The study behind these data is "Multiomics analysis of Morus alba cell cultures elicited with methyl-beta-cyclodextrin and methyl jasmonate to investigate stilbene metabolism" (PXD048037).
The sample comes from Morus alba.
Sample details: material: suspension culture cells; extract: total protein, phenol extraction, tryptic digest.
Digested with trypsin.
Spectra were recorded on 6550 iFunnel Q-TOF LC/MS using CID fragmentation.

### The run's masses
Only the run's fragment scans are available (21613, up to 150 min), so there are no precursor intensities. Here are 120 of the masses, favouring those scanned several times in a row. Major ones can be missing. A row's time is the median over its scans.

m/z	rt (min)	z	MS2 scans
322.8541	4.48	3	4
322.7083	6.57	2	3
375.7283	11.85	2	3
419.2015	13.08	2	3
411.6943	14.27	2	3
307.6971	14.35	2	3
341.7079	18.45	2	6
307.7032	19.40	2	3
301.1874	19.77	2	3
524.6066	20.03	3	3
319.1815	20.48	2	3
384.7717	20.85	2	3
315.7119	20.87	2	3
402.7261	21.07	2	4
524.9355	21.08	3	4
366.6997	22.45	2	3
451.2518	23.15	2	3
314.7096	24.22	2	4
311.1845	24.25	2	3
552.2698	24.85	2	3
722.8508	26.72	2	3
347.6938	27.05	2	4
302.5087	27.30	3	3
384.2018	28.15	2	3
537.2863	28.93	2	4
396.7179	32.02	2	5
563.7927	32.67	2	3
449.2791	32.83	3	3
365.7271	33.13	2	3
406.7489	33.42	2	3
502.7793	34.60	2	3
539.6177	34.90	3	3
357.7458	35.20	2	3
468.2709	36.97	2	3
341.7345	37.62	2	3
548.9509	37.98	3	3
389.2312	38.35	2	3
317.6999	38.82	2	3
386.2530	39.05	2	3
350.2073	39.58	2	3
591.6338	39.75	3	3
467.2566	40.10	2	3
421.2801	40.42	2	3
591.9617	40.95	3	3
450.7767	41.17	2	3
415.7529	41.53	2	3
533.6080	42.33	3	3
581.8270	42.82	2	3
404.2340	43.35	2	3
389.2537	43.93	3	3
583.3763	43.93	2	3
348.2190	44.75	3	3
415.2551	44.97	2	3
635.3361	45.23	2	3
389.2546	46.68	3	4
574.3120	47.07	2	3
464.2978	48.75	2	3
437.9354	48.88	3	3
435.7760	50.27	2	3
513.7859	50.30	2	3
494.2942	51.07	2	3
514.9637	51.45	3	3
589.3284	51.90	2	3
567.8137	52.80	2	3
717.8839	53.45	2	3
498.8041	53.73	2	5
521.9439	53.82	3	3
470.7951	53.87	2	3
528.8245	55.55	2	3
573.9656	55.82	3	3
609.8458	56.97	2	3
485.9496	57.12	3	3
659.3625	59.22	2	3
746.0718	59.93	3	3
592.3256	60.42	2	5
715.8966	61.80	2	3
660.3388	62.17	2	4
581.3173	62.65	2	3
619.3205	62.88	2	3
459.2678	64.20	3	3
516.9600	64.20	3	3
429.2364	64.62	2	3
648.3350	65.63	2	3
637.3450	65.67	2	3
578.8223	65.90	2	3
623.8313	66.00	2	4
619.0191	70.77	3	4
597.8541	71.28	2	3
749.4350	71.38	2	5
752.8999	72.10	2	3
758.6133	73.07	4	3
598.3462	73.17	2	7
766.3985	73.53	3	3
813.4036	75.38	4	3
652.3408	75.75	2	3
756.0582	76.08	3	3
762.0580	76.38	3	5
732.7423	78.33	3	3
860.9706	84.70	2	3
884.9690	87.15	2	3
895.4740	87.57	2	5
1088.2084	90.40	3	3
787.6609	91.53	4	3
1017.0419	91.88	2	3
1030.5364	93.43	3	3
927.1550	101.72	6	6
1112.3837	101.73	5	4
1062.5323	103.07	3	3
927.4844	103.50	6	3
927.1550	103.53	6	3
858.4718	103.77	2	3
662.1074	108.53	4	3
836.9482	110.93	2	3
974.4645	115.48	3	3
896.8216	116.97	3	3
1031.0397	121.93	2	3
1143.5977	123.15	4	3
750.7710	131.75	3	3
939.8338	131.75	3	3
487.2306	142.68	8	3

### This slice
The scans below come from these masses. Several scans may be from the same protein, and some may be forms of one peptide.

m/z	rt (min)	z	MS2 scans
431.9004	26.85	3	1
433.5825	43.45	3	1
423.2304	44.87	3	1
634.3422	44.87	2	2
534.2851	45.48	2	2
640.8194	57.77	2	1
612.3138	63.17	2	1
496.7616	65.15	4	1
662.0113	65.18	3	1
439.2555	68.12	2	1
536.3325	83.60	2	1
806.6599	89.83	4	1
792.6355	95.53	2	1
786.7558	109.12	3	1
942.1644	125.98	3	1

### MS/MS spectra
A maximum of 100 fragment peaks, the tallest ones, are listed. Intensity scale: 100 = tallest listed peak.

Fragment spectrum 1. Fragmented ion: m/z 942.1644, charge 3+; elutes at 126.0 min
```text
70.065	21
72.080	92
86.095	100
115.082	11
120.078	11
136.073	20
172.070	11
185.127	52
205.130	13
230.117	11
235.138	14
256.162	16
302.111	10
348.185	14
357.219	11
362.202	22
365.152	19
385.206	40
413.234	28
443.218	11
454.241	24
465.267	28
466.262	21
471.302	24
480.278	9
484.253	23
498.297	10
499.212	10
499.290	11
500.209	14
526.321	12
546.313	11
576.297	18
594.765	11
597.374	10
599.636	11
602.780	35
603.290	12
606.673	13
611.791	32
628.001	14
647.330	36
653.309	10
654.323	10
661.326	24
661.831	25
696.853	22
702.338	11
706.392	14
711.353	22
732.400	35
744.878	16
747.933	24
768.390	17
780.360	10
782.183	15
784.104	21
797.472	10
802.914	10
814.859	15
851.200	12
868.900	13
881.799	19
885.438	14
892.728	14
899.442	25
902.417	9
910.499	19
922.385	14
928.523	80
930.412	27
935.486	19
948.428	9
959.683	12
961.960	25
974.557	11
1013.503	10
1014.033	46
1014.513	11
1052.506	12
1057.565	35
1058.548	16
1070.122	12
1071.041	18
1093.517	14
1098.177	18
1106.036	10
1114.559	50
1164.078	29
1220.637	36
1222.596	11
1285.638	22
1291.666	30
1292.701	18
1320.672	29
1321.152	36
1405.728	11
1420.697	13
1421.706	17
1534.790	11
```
Call: AIAELVSDWTNVVLAYEPVWAIGTGK with a sodium ion in place of a proton (+21.982 Da) (unlocalised), 0.90
From: Triosephosphate isomerase, cytosolic (L484_010743, W9S728, Morus notabilis)
Peaks accounted for:
86.095 → imm(L/I)
72.080 → imm(V)
928.523 → y9+
185.127 → b2+
1114.559 → y20++
385.206 → b4+
1220.637 → y11+
732.400 → y7+
1057.565 → y10+
1291.666 → y12+
1164.078 → y21++
1320.672 → y24++
454.241 → internal PVWA
362.202 → y4+
70.065 → imm(P)
910.499 → y9-H2O+
1071.041 → y19++
1421.706 → b13+ isotope
256.162 → b3+
1420.697 → b13+
1222.596 → b11+
498.297 → b5+
1106.036 → y20-NH3++
480.278 → b5-H2O+

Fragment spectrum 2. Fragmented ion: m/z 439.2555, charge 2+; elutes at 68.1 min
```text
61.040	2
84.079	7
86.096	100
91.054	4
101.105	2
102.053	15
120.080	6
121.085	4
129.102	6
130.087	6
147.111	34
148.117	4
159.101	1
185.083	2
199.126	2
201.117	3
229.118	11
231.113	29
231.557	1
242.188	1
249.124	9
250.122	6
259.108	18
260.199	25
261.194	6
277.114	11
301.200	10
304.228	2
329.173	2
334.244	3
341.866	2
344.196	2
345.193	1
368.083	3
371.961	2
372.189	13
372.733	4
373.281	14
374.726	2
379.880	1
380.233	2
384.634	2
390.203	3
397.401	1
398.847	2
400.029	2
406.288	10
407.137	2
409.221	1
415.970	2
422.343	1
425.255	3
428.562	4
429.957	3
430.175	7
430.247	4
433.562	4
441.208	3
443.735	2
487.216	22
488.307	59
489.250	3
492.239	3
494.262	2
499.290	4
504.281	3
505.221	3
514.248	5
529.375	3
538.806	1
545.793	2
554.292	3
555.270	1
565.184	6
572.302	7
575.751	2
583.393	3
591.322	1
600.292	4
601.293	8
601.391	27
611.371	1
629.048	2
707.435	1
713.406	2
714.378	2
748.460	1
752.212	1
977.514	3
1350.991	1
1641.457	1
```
Call: EFIDILK, 0.50; else EFIDIIK, 0.50
I/L variants: identical fragment masses.
From: Triosephosphate isomerase, cytosolic (L484_010743, W9S728, Morus notabilis)
Fragments explained for the first candidate:
86.096 → imm(L/I)
488.307 → y4+
147.111 → y1+
601.391 → y5+
260.199 → y2+
487.216 → b4-H2O+
259.108 → b2-H2O+
102.053 → a1+
373.281 → y3+
372.189 → b3-H2O+
229.118 → internal ID
277.114 → b2+
301.200 → y5++
249.124 → a2+
129.102 → y1-H2O+
130.087 → y1-NH3+
120.080 → imm(F)
430.247 → parent-H2O++
390.203 → b3+
505.221 → b4+
242.188 → y2-H2O+
748.460 → y6+

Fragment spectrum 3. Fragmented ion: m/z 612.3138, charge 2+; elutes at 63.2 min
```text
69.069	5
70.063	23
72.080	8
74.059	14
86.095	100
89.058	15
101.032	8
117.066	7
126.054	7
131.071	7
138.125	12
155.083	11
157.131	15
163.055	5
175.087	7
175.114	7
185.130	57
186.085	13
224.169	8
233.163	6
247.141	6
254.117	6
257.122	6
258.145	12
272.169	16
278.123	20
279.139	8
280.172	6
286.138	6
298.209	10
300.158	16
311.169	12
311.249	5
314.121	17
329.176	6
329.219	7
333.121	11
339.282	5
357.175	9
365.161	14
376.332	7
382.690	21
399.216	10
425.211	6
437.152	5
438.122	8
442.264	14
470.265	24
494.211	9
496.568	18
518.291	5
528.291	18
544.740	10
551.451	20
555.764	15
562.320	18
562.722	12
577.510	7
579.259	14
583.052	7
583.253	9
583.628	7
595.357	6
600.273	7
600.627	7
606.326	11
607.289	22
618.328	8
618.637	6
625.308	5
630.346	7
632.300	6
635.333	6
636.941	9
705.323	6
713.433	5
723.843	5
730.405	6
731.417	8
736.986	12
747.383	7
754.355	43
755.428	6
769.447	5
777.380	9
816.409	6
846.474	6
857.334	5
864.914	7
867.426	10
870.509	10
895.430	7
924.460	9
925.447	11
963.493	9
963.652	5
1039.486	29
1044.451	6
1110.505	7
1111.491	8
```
Call: LADGLFLESCR, 0.90
From: Isocitrate dehydrogenase [NAD] regulatory subunit 1 (L484_006591, W9S8T8, Morus notabilis)
Peaks accounted for:
86.095 → imm(L/I)
185.130 → b2+
754.355 → y6+
1039.486 → y9+
470.265 → b5+
607.289 → y5+
278.123 → y2+
300.158 → b3+
555.764 → y10++
157.131 → a2+
365.161 → y3+
442.264 → a5+
867.426 → y7+
494.211 → y4+
357.175 → b4+
924.460 → y8+
1110.505 → y10+
425.211 → y7-H2O++
286.138 → internal DGL
730.405 → b7+

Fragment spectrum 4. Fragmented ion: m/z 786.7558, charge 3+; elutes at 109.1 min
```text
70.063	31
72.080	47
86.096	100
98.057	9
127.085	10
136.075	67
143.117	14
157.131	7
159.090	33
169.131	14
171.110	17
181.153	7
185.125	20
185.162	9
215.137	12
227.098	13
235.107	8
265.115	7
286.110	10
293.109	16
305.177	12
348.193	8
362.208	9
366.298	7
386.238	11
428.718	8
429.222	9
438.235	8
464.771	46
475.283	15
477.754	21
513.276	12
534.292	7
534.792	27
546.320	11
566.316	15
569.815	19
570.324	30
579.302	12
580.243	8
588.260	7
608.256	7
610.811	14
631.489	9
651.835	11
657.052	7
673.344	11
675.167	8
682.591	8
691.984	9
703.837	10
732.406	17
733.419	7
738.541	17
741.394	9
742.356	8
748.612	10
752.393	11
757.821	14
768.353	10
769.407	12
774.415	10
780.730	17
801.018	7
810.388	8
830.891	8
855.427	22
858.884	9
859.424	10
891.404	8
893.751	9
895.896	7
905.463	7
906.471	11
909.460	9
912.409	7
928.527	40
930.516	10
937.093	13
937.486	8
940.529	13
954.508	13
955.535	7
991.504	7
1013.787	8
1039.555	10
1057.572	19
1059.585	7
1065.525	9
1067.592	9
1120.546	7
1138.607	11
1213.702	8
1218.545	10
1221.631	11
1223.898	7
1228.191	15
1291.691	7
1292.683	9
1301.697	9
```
Call: VLNWDNIVLAYEPVWAIGTGK, 0.99
From: a variant or close relative of Triosephosphate isomerase, cytosolic (L484_010743, W9S728, Morus notabilis)
Peaks accounted for:
86.096 → imm(L/I)
136.075 → imm(Y)
72.080 → imm(V)
464.771 → y9++
928.527 → y9+
159.090 → imm(W)
70.063 → imm(P)
855.427 → b7+
1057.572 → y10+
732.406 → y7+
475.283 → y5+
610.811 → y11++
954.508 → b8+
305.177 → y3+
513.276 → b4+
1138.607 → b10+
546.320 → y6+
1039.555 → y10-H2O+
1301.697 → b11+
185.162 → a2+
1067.592 → b9+
362.208 → y4+
1292.683 → y12+ isotope
937.486 → b8-NH3+
235.107 → internal AY
348.193 → internal LAY
742.356 → b6+
1291.691 → y12+

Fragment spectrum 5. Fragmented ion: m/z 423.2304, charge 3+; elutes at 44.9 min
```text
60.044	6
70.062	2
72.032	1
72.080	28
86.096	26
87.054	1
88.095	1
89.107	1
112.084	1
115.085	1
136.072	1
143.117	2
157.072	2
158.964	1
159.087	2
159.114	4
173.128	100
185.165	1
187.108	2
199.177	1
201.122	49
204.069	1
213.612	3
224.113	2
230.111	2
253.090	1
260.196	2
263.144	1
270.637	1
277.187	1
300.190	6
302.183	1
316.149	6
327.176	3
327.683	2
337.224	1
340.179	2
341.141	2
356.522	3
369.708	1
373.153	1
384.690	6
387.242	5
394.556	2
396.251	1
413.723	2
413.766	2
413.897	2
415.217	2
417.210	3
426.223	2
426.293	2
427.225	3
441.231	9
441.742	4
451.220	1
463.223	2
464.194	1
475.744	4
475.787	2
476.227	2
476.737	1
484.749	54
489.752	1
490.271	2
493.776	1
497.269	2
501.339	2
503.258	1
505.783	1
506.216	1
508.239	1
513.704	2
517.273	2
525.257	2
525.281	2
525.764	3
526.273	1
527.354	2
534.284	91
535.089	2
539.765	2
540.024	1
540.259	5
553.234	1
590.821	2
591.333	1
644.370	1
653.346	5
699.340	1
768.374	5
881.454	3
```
Call: SLVSLDLNHNR, 0.99
From: Polygalacturonase inhibitor (L484_028058, W9SID6, Morus notabilis)
Peaks accounted for:
173.128 → a2+
534.284 → y9++
484.749 → y8++
201.122 → b2+
72.080 → imm(V)
86.096 → imm(L/I)
441.231 → y7++
316.149 → internal SLD
300.190 → b3+
60.044 → a1+
384.690 → y6++
540.259 → y4+
653.346 → y5+
768.374 → y6+
475.744 → y8-H2O++
356.522 → y9+++
327.176 → y5++
525.764 → y9-NH3++
213.612 → y3++
881.454 → y7+
525.281 → y9-H2O++
590.821 → y10++
415.217 → internal VSLD
426.223 → y3+
476.227 → y8-NH3++
490.271 → b9++
187.108 → internal VS
87.054 → imm(N)
270.637 → y4++

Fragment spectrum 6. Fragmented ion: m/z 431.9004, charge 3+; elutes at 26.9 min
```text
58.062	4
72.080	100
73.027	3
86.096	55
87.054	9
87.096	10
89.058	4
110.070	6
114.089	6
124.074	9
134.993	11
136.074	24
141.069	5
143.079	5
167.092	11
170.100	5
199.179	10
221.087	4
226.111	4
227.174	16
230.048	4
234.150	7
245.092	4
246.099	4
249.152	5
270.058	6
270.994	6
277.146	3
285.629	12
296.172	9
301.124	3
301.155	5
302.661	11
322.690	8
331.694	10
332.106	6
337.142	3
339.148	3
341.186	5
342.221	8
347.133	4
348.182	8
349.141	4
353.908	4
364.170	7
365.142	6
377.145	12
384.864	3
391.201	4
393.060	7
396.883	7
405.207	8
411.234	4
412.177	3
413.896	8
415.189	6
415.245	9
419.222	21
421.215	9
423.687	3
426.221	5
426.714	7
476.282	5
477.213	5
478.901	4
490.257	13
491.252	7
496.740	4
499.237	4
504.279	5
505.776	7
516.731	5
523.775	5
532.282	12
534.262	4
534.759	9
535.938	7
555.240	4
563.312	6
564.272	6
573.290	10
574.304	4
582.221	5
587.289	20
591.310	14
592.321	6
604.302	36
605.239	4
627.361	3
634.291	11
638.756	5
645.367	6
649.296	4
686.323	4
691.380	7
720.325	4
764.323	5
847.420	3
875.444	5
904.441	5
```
Call: IIYGGSVNAANSK, 0.99
From: Triosephosphate isomerase, cytosolic (L484_010743, W9S728, Morus notabilis)
Peaks accounted for:
72.080 → imm(V)
86.096 → imm(L/I)
604.302 → y6+
136.074 → imm(Y)
419.222 → y4+
227.174 → b2+
591.310 → b6+
490.257 → y5+
199.179 → a2+
87.054 → imm(N)
348.182 → y3+
563.312 → a6+
365.142 → internal YGGS
476.282 → a5+
504.279 → b5+
426.221 → parent-NH3+++
143.079 → internal AA
904.441 → y10+
534.262 → y11++
847.420 → y9+

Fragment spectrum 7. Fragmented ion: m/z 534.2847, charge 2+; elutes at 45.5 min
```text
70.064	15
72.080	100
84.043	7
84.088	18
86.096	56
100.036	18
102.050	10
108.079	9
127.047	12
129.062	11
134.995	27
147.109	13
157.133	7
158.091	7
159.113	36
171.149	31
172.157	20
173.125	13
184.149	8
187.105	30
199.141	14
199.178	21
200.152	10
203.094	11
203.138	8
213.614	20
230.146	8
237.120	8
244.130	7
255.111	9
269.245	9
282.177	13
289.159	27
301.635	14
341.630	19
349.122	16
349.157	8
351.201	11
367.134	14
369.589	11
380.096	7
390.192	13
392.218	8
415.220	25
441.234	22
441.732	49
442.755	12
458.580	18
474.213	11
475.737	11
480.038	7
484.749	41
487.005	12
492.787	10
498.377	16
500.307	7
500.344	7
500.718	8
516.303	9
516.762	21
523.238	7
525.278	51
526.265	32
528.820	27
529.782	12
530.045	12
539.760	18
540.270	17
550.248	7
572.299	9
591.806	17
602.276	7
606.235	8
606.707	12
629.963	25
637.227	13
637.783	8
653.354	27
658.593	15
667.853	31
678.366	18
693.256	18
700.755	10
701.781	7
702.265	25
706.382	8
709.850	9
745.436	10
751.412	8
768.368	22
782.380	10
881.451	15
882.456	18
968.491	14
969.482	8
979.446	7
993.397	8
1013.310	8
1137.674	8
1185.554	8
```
Against scan 5, the neutral mass is about 200.11 Da lighter. The peaks in common include that scan's y4+, y5+, y6+, y7+, y7++ and y8++.
Call: VSLDLNHNR, 0.99
From: Polygalacturonase inhibitor (L484_028058, W9SID6, Morus notabilis)
Peaks accounted for:
72.080 → imm(V)
86.096 → imm(L/I)
525.278 → parent-H2O++
484.749 → y8++
159.113 → a2+
187.105 → b2+
289.159 → y2+
653.354 → y5+
415.220 → b4+
441.234 → y7++
768.368 → y6+
540.270 → y4+
881.451 → y7+
968.491 → y8+
282.177 → b3-H2O+
475.737 → y8-H2O++
523.238 → y4-NH3+
158.091 → y1-NH3+

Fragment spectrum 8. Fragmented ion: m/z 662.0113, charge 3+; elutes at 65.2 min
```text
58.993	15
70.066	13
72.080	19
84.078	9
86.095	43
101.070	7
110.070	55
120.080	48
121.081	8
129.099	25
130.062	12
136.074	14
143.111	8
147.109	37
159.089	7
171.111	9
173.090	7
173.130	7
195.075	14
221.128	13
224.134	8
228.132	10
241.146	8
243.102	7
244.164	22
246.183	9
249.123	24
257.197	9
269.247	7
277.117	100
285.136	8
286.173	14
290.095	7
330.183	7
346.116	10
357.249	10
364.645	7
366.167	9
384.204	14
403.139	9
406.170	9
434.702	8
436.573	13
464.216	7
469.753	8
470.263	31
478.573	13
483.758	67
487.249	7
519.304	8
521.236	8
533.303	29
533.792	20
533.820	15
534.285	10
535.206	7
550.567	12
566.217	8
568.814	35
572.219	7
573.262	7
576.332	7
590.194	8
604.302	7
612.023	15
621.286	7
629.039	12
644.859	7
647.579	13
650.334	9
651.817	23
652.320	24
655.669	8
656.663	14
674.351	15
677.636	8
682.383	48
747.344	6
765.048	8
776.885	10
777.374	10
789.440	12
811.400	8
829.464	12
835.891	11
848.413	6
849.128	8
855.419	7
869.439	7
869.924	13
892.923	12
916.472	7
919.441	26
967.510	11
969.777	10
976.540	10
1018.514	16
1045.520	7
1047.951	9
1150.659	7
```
Call: SLLRPDFHVAAQNCWVK, 0.99
From: Triosephosphate isomerase, cytosolic (L484_010743, W9S728, Morus notabilis)
Peaks accounted for:
483.758 → b8++
110.070 → imm(H)
682.383 → b6+
120.080 → imm(F)
86.095 → imm(L/I)
568.814 → b10++
533.303 → b9++
919.441 → y8+
652.320 → y11++ isotope
651.817 → y11++
72.080 → imm(V)
1018.514 → y9+
384.204 → internal FHV
869.924 → b15++
70.066 → imm(P)
829.464 → b7+
776.885 → b14++
346.116 → internal QNC
777.374 → y6+
246.183 → y2+
173.130 → a2+
101.070 → imm(Q)
159.089 → imm(W)
848.413 → y7+

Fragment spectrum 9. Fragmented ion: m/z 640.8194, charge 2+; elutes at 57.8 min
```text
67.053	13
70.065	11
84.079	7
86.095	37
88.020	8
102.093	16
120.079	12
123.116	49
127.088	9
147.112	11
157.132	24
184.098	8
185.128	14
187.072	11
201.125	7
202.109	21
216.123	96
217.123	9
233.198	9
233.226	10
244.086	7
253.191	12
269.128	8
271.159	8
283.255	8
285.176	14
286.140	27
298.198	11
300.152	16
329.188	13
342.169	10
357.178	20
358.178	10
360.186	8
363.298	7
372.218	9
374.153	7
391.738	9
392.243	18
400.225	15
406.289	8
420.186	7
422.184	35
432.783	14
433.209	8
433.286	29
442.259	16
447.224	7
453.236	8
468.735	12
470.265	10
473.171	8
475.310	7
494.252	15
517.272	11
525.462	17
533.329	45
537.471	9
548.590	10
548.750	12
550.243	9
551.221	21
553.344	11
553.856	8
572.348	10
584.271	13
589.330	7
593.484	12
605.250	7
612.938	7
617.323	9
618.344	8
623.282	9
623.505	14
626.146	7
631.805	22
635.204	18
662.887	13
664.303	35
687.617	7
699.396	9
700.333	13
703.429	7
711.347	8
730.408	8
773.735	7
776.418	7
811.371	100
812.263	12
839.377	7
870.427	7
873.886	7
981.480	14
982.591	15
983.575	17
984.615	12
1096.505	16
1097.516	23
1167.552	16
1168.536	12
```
Against scan 3, the neutral mass is about 57.01 Da heavier. The peaks in common include that scan's b2+, b3+, b4+, b5+ and b7+. Shifted by that mass: scan 3's y4+ to 551.221, y5+ to 664.303, y6+ to 811.371, y8+ to 981.480, y9+ to 1096.505.
Call: LADGLFLESC(cam)R, 0.99
From: Isocitrate dehydrogenase [NAD] regulatory subunit 1 (L484_006591, W9S8T8, Morus notabilis)
Peaks accounted for:
811.371 → y6+
86.095 → imm(L/I)
422.184 → y3+
664.303 → y5+
286.140 → internal DGL
157.132 → a2+
631.805 → parent-H2O++
551.221 → y4+
357.178 → b4+
300.152 → b3+
1167.552 → y10+
1096.505 → y9+
981.480 → y8+
185.128 → b2+
584.271 → y10++
120.079 → imm(F)
548.750 → y9++
470.265 → b5+
617.323 → b6+
730.408 → b7+
433.209 → internal DGLF
589.330 → a6+

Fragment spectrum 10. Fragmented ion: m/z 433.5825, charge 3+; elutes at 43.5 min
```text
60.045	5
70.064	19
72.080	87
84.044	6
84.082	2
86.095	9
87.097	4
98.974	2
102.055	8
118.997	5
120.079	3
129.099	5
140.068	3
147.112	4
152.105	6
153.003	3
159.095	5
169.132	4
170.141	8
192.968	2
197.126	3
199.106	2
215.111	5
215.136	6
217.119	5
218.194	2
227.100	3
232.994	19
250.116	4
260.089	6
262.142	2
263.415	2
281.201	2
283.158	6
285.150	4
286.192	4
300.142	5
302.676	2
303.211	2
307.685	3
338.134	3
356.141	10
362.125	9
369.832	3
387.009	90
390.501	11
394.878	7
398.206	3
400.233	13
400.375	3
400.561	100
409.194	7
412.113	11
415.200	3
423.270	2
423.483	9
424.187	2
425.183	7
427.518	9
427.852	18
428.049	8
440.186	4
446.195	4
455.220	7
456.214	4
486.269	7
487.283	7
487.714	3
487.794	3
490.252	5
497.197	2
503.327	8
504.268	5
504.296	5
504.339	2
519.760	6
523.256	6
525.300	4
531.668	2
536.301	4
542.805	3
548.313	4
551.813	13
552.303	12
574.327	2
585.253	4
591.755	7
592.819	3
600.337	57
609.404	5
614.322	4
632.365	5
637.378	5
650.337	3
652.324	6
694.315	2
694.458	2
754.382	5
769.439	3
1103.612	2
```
Call: VPEEVLESIRK, 0.99
From: Isocitrate dehydrogenase [NAD] regulatory subunit 1 (L484_006591, W9S8T8, Morus notabilis)
Peaks accounted for:
72.080 → imm(V)
600.337 → y10++
70.064 → imm(P)
551.813 → y9++
356.141 → internal PEE
86.095 → imm(L/I)
503.327 → y4+
102.055 → imm(E)
487.283 → y8++
455.220 → b4+
84.044 → imm(E-H2O)
632.365 → y5+
60.045 → imm(S)
169.132 → a2+
147.112 → y1+
286.192 → y2-NH3+
338.134 → internal PEE-H2O
542.805 → y9-H2O++
197.126 → b2+
307.685 → y5-H2O++
84.082 → imm(K-NH3)
303.211 → y2+

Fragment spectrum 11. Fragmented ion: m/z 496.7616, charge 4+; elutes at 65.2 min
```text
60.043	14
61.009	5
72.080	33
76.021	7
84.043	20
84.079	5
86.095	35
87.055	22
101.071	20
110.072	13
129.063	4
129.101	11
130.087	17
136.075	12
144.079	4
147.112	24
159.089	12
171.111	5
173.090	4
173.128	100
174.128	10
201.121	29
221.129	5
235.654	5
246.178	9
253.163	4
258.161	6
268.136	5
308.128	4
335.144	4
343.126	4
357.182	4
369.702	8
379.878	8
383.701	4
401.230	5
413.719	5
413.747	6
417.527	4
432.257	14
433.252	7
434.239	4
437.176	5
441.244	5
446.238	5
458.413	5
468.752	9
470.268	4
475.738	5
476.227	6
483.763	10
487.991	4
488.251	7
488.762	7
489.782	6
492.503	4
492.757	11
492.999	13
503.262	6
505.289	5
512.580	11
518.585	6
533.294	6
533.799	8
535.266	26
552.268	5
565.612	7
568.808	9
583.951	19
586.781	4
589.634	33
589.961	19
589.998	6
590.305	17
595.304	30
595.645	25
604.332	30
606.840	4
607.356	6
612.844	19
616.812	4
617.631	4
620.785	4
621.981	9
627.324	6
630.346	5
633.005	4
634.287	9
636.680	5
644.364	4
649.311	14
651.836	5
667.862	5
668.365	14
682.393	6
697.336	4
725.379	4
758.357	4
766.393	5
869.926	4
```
Same neutral mass as scan 8, at another charge and at about the same time. Shared peaks include that scan's b6+, b8++, b9++, b10++, b15++ and y2+.
Call: SLLRPDFHVAAQNCWVK, 0.99
From: Triosephosphate isomerase, cytosolic (L484_010743, W9S728, Morus notabilis)
Peaks accounted for:
173.128 → a2+
86.095 → imm(L/I)
72.080 → imm(V)
604.332 → b11++
595.304 → y15+++
201.121 → b2+
535.266 → y4+
147.112 → y1+
87.055 → imm(N)
84.043 → imm(Q-NH3)
101.071 → imm(Q)
130.087 → y1-NH3+
649.311 → y5+
432.257 → y3+
668.365 → b12++
60.043 → a1+
110.072 → imm(H)
159.089 → imm(W)
129.101 → y1-H2O+
483.763 → b8++
246.178 → y2+
568.808 → b10++
533.799 → b9++ isotope
533.294 → b9++
682.393 → b6+
268.136 → y4++
235.654 → b4++
84.079 → imm(K-NH3)
171.111 → internal VA
651.836 → y11++
869.926 → b15++
492.503 → parent-NH3++++
725.379 → b13++
633.005 → y16+++

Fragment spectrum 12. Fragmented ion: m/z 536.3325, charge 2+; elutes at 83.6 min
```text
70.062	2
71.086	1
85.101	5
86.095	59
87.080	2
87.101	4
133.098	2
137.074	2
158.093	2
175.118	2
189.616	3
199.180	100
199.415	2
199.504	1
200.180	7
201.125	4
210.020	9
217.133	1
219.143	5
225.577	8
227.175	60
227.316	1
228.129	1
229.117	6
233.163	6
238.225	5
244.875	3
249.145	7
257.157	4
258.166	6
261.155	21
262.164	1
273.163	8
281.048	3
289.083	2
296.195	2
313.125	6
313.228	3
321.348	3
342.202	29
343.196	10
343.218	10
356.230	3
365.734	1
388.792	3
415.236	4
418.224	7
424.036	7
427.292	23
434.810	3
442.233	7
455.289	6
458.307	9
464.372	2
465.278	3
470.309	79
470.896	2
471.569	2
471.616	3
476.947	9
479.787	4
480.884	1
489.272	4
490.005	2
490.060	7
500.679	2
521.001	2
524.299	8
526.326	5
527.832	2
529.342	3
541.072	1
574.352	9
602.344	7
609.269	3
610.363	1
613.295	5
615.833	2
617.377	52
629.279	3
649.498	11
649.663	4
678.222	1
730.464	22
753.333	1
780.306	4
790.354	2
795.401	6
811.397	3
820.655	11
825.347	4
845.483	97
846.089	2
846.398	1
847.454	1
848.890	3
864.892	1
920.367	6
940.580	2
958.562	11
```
Call: LLDLFPVVR, 0.99
From: Uncharacterized protein (L484_013552, W9QPA0, Morus notabilis)
Peaks accounted for:
199.180 → a2+
845.483 → y7+
470.309 → y4+
227.175 → b2+
86.095 → imm(L/I)
617.377 → y5+
342.202 → b3+
427.292 → a4+
730.464 → y6+
958.562 → y8+
602.344 → b5+
229.117 → internal LD
455.289 → b4+
257.157 → y2-NH3+
201.125 → internal LD-CO
489.272 → internal LDLF
479.787 → y8++
356.230 → y3-NH3+
296.195 → internal PVV
70.062 → imm(P)
158.093 → y1-NH3+
175.118 → y1+
365.734 → y6++

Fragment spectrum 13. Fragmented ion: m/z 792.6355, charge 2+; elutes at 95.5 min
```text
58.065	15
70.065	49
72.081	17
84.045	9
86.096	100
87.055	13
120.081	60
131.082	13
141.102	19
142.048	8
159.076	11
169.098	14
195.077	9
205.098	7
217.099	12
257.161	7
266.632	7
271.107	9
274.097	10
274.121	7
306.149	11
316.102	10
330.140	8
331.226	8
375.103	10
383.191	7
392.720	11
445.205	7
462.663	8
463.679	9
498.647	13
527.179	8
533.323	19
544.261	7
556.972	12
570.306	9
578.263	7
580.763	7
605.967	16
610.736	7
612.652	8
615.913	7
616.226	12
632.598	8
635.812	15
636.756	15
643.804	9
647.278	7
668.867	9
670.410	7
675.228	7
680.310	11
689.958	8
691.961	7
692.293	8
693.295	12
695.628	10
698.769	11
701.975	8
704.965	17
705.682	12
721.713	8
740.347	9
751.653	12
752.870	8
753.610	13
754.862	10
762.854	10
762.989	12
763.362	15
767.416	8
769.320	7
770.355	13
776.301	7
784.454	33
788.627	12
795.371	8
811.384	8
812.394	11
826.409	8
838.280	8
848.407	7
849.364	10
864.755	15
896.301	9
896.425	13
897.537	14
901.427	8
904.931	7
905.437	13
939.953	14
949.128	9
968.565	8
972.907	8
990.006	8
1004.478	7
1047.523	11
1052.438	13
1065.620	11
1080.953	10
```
Call: unidentified

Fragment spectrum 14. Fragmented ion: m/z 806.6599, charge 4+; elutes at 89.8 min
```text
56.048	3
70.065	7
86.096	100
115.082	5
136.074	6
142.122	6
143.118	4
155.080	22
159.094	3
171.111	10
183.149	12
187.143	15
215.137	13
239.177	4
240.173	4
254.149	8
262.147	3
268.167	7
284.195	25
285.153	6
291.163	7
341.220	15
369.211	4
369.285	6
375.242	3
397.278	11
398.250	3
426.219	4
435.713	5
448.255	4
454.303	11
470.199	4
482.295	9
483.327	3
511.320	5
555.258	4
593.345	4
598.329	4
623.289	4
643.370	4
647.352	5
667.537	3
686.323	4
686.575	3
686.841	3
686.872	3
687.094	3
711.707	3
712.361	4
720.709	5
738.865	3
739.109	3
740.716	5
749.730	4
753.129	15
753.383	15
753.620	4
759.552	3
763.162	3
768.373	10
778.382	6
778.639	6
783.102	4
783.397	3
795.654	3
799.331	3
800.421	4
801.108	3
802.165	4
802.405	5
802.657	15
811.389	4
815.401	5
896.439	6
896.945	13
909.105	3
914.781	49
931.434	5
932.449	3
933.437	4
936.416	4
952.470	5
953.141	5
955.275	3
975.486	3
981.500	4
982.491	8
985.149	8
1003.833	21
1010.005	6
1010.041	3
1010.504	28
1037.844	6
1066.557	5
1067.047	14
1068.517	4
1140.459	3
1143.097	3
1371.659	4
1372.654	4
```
Call: LTGPIPDSFGEFRGEDFYLVLSHNQLSGK, 0.90
From: Polygalacturonase inhibitor (L484_028058, W9SID6, Morus notabilis)
Peaks accounted for:
86.096 → imm(L/I)
914.781 → y24+++
1003.833 → y27+++
187.143 → a2+
341.220 → a4+
215.137 → b2+
482.295 → b5+
254.149 → b3-H2O+
70.065 → imm(P)
291.163 → y3+
268.167 → internal GPI
778.639 → y28++++ isotope
778.382 → y28++++
136.074 → imm(Y)
802.405 → b15++
952.470 → y25+++
802.165 → parent-H2O++++
933.437 → b17++
1371.659 → y24++
369.211 → b4+
738.865 → y26++++
739.109 → y26++++ isotope
783.397 → y7+
Looks chimeric with: IGIIGGIGLYAAANSLYNVEGGHR [z=3] - b2+ 171.111, b3+ 284.195, b4+ 397.278, y4+ 426.219, b5+ 454.303, b6+ 511.320, y5+ 555.258, y7+ 768.373, y8+ 931.434

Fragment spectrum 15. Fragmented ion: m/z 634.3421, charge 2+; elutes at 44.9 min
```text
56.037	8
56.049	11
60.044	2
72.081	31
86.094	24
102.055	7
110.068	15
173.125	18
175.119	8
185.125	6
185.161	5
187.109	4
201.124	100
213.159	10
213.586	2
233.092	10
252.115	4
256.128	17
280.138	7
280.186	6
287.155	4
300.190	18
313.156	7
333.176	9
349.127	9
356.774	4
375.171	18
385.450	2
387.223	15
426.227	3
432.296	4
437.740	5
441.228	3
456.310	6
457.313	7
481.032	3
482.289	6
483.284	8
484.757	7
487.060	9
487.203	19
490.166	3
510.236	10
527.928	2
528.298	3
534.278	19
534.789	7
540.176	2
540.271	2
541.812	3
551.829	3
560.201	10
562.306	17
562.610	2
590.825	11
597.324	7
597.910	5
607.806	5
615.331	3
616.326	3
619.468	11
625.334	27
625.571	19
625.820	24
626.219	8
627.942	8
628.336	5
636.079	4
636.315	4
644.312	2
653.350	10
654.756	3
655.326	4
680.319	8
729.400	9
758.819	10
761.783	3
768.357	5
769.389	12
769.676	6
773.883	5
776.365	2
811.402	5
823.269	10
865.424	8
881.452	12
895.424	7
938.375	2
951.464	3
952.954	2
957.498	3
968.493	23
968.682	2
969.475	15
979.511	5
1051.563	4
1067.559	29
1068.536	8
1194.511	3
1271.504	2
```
The same neutral mass as scan 5, in a different charge state and at about the same time. The peaks in common include that scan's y3+, y4+, y5+, y7+, y7++, y8++, y9++ and y10++.
Call: SLVSLDLNHNR, 0.99
From: Polygalacturonase inhibitor (L484_028058, W9SID6, Morus notabilis)
Peaks accounted for:
201.124 → b2+
72.081 → imm(V)
1067.559 → y9+
625.334 → parent-H2O++
86.094 → imm(L/I)
625.820 → parent-NH3++
968.493 → y8+
534.278 → y9++
300.190 → b3+
387.223 → b4+
881.452 → y7+
590.825 → y10++
653.350 → y5+
213.159 → internal LV
175.119 → y1+
484.757 → y8++
597.324 → b6-H2O+
482.289 → b5-H2O+
979.511 → b9+
187.109 → internal VS
636.315 → y5-NH3+
615.331 → b6+
951.464 → y8-NH3+
441.228 → y7++
426.227 → y3+
540.271 → y4+
60.044 → a1+

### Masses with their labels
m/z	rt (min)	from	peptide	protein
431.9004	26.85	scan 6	IIYGGSVNAANSK	Triosephosphate isomerase, cytosolic (W9S728)
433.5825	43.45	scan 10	VPEEVLESIRK	Isocitrate dehydrogenase [NAD] regulatory subunit 1 (W9S8T8)
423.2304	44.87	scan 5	SLVSLDLNHNR	Polygalacturonase inhibitor (W9SID6)
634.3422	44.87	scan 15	SLVSLDLNHNR	Polygalacturonase inhibitor (W9SID6)
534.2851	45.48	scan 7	VSLDLNHNR	Polygalacturonase inhibitor (W9SID6)
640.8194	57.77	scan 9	LADGLFLESC(cam)R	Isocitrate dehydrogenase [NAD] regulatory subunit 1 (W9S8T8)
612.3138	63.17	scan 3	LADGLFLESCR	Isocitrate dehydrogenase [NAD] regulatory subunit 1 (W9S8T8)
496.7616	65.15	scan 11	SLLRPDFHVAAQNCWVK	Triosephosphate isomerase, cytosolic (W9S728)
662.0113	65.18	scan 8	SLLRPDFHVAAQNCWVK	Triosephosphate isomerase, cytosolic (W9S728)
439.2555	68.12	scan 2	EFIDILK (I or L uncertain)	Triosephosphate isomerase, cytosolic (W9S728)
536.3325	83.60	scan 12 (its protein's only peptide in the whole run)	LLDLFPVVR	Uncharacterized protein (W9QPA0) (rests on one peptide)
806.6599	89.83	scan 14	LTGPIPDSFGEFRGEDFYLVLSHNQLSGK	Polygalacturonase inhibitor (W9SID6)
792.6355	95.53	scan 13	unknown	-
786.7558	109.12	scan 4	VLNWDNIVLAYEPVWAIGTGK	a variant or close relative of Triosephosphate isomerase, cytosolic (W9S728)
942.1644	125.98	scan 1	AIAELVSDWTNVVLAYEPVWAIGTGK with a sodium ion in place of a proton (+21.982 Da) (unlocalised)	Triosephosphate isomerase, cytosolic (W9S728)

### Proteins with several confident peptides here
- Scans 1, 2, 4, 6, 8 and 11: 5 peptides of Triosephosphate isomerase, cytosolic (L484_010743, W9S728, Morus notabilis) or of its close relatives.
- Scans 3, 9 and 10: 2 peptides of Isocitrate dehydrogenase [NAD] regulatory subunit 1 (L484_006591, W9S8T8, Morus notabilis). These scans cover residues 80-90 and 206-216 of its 366 residues.
- Scans 5, 7, 14 and 15: 3 peptides of Polygalacturonase inhibitor (L484_028058, W9SID6, Morus notabilis). These scans cover residues 181-209 and 265-275 of its 333 residues.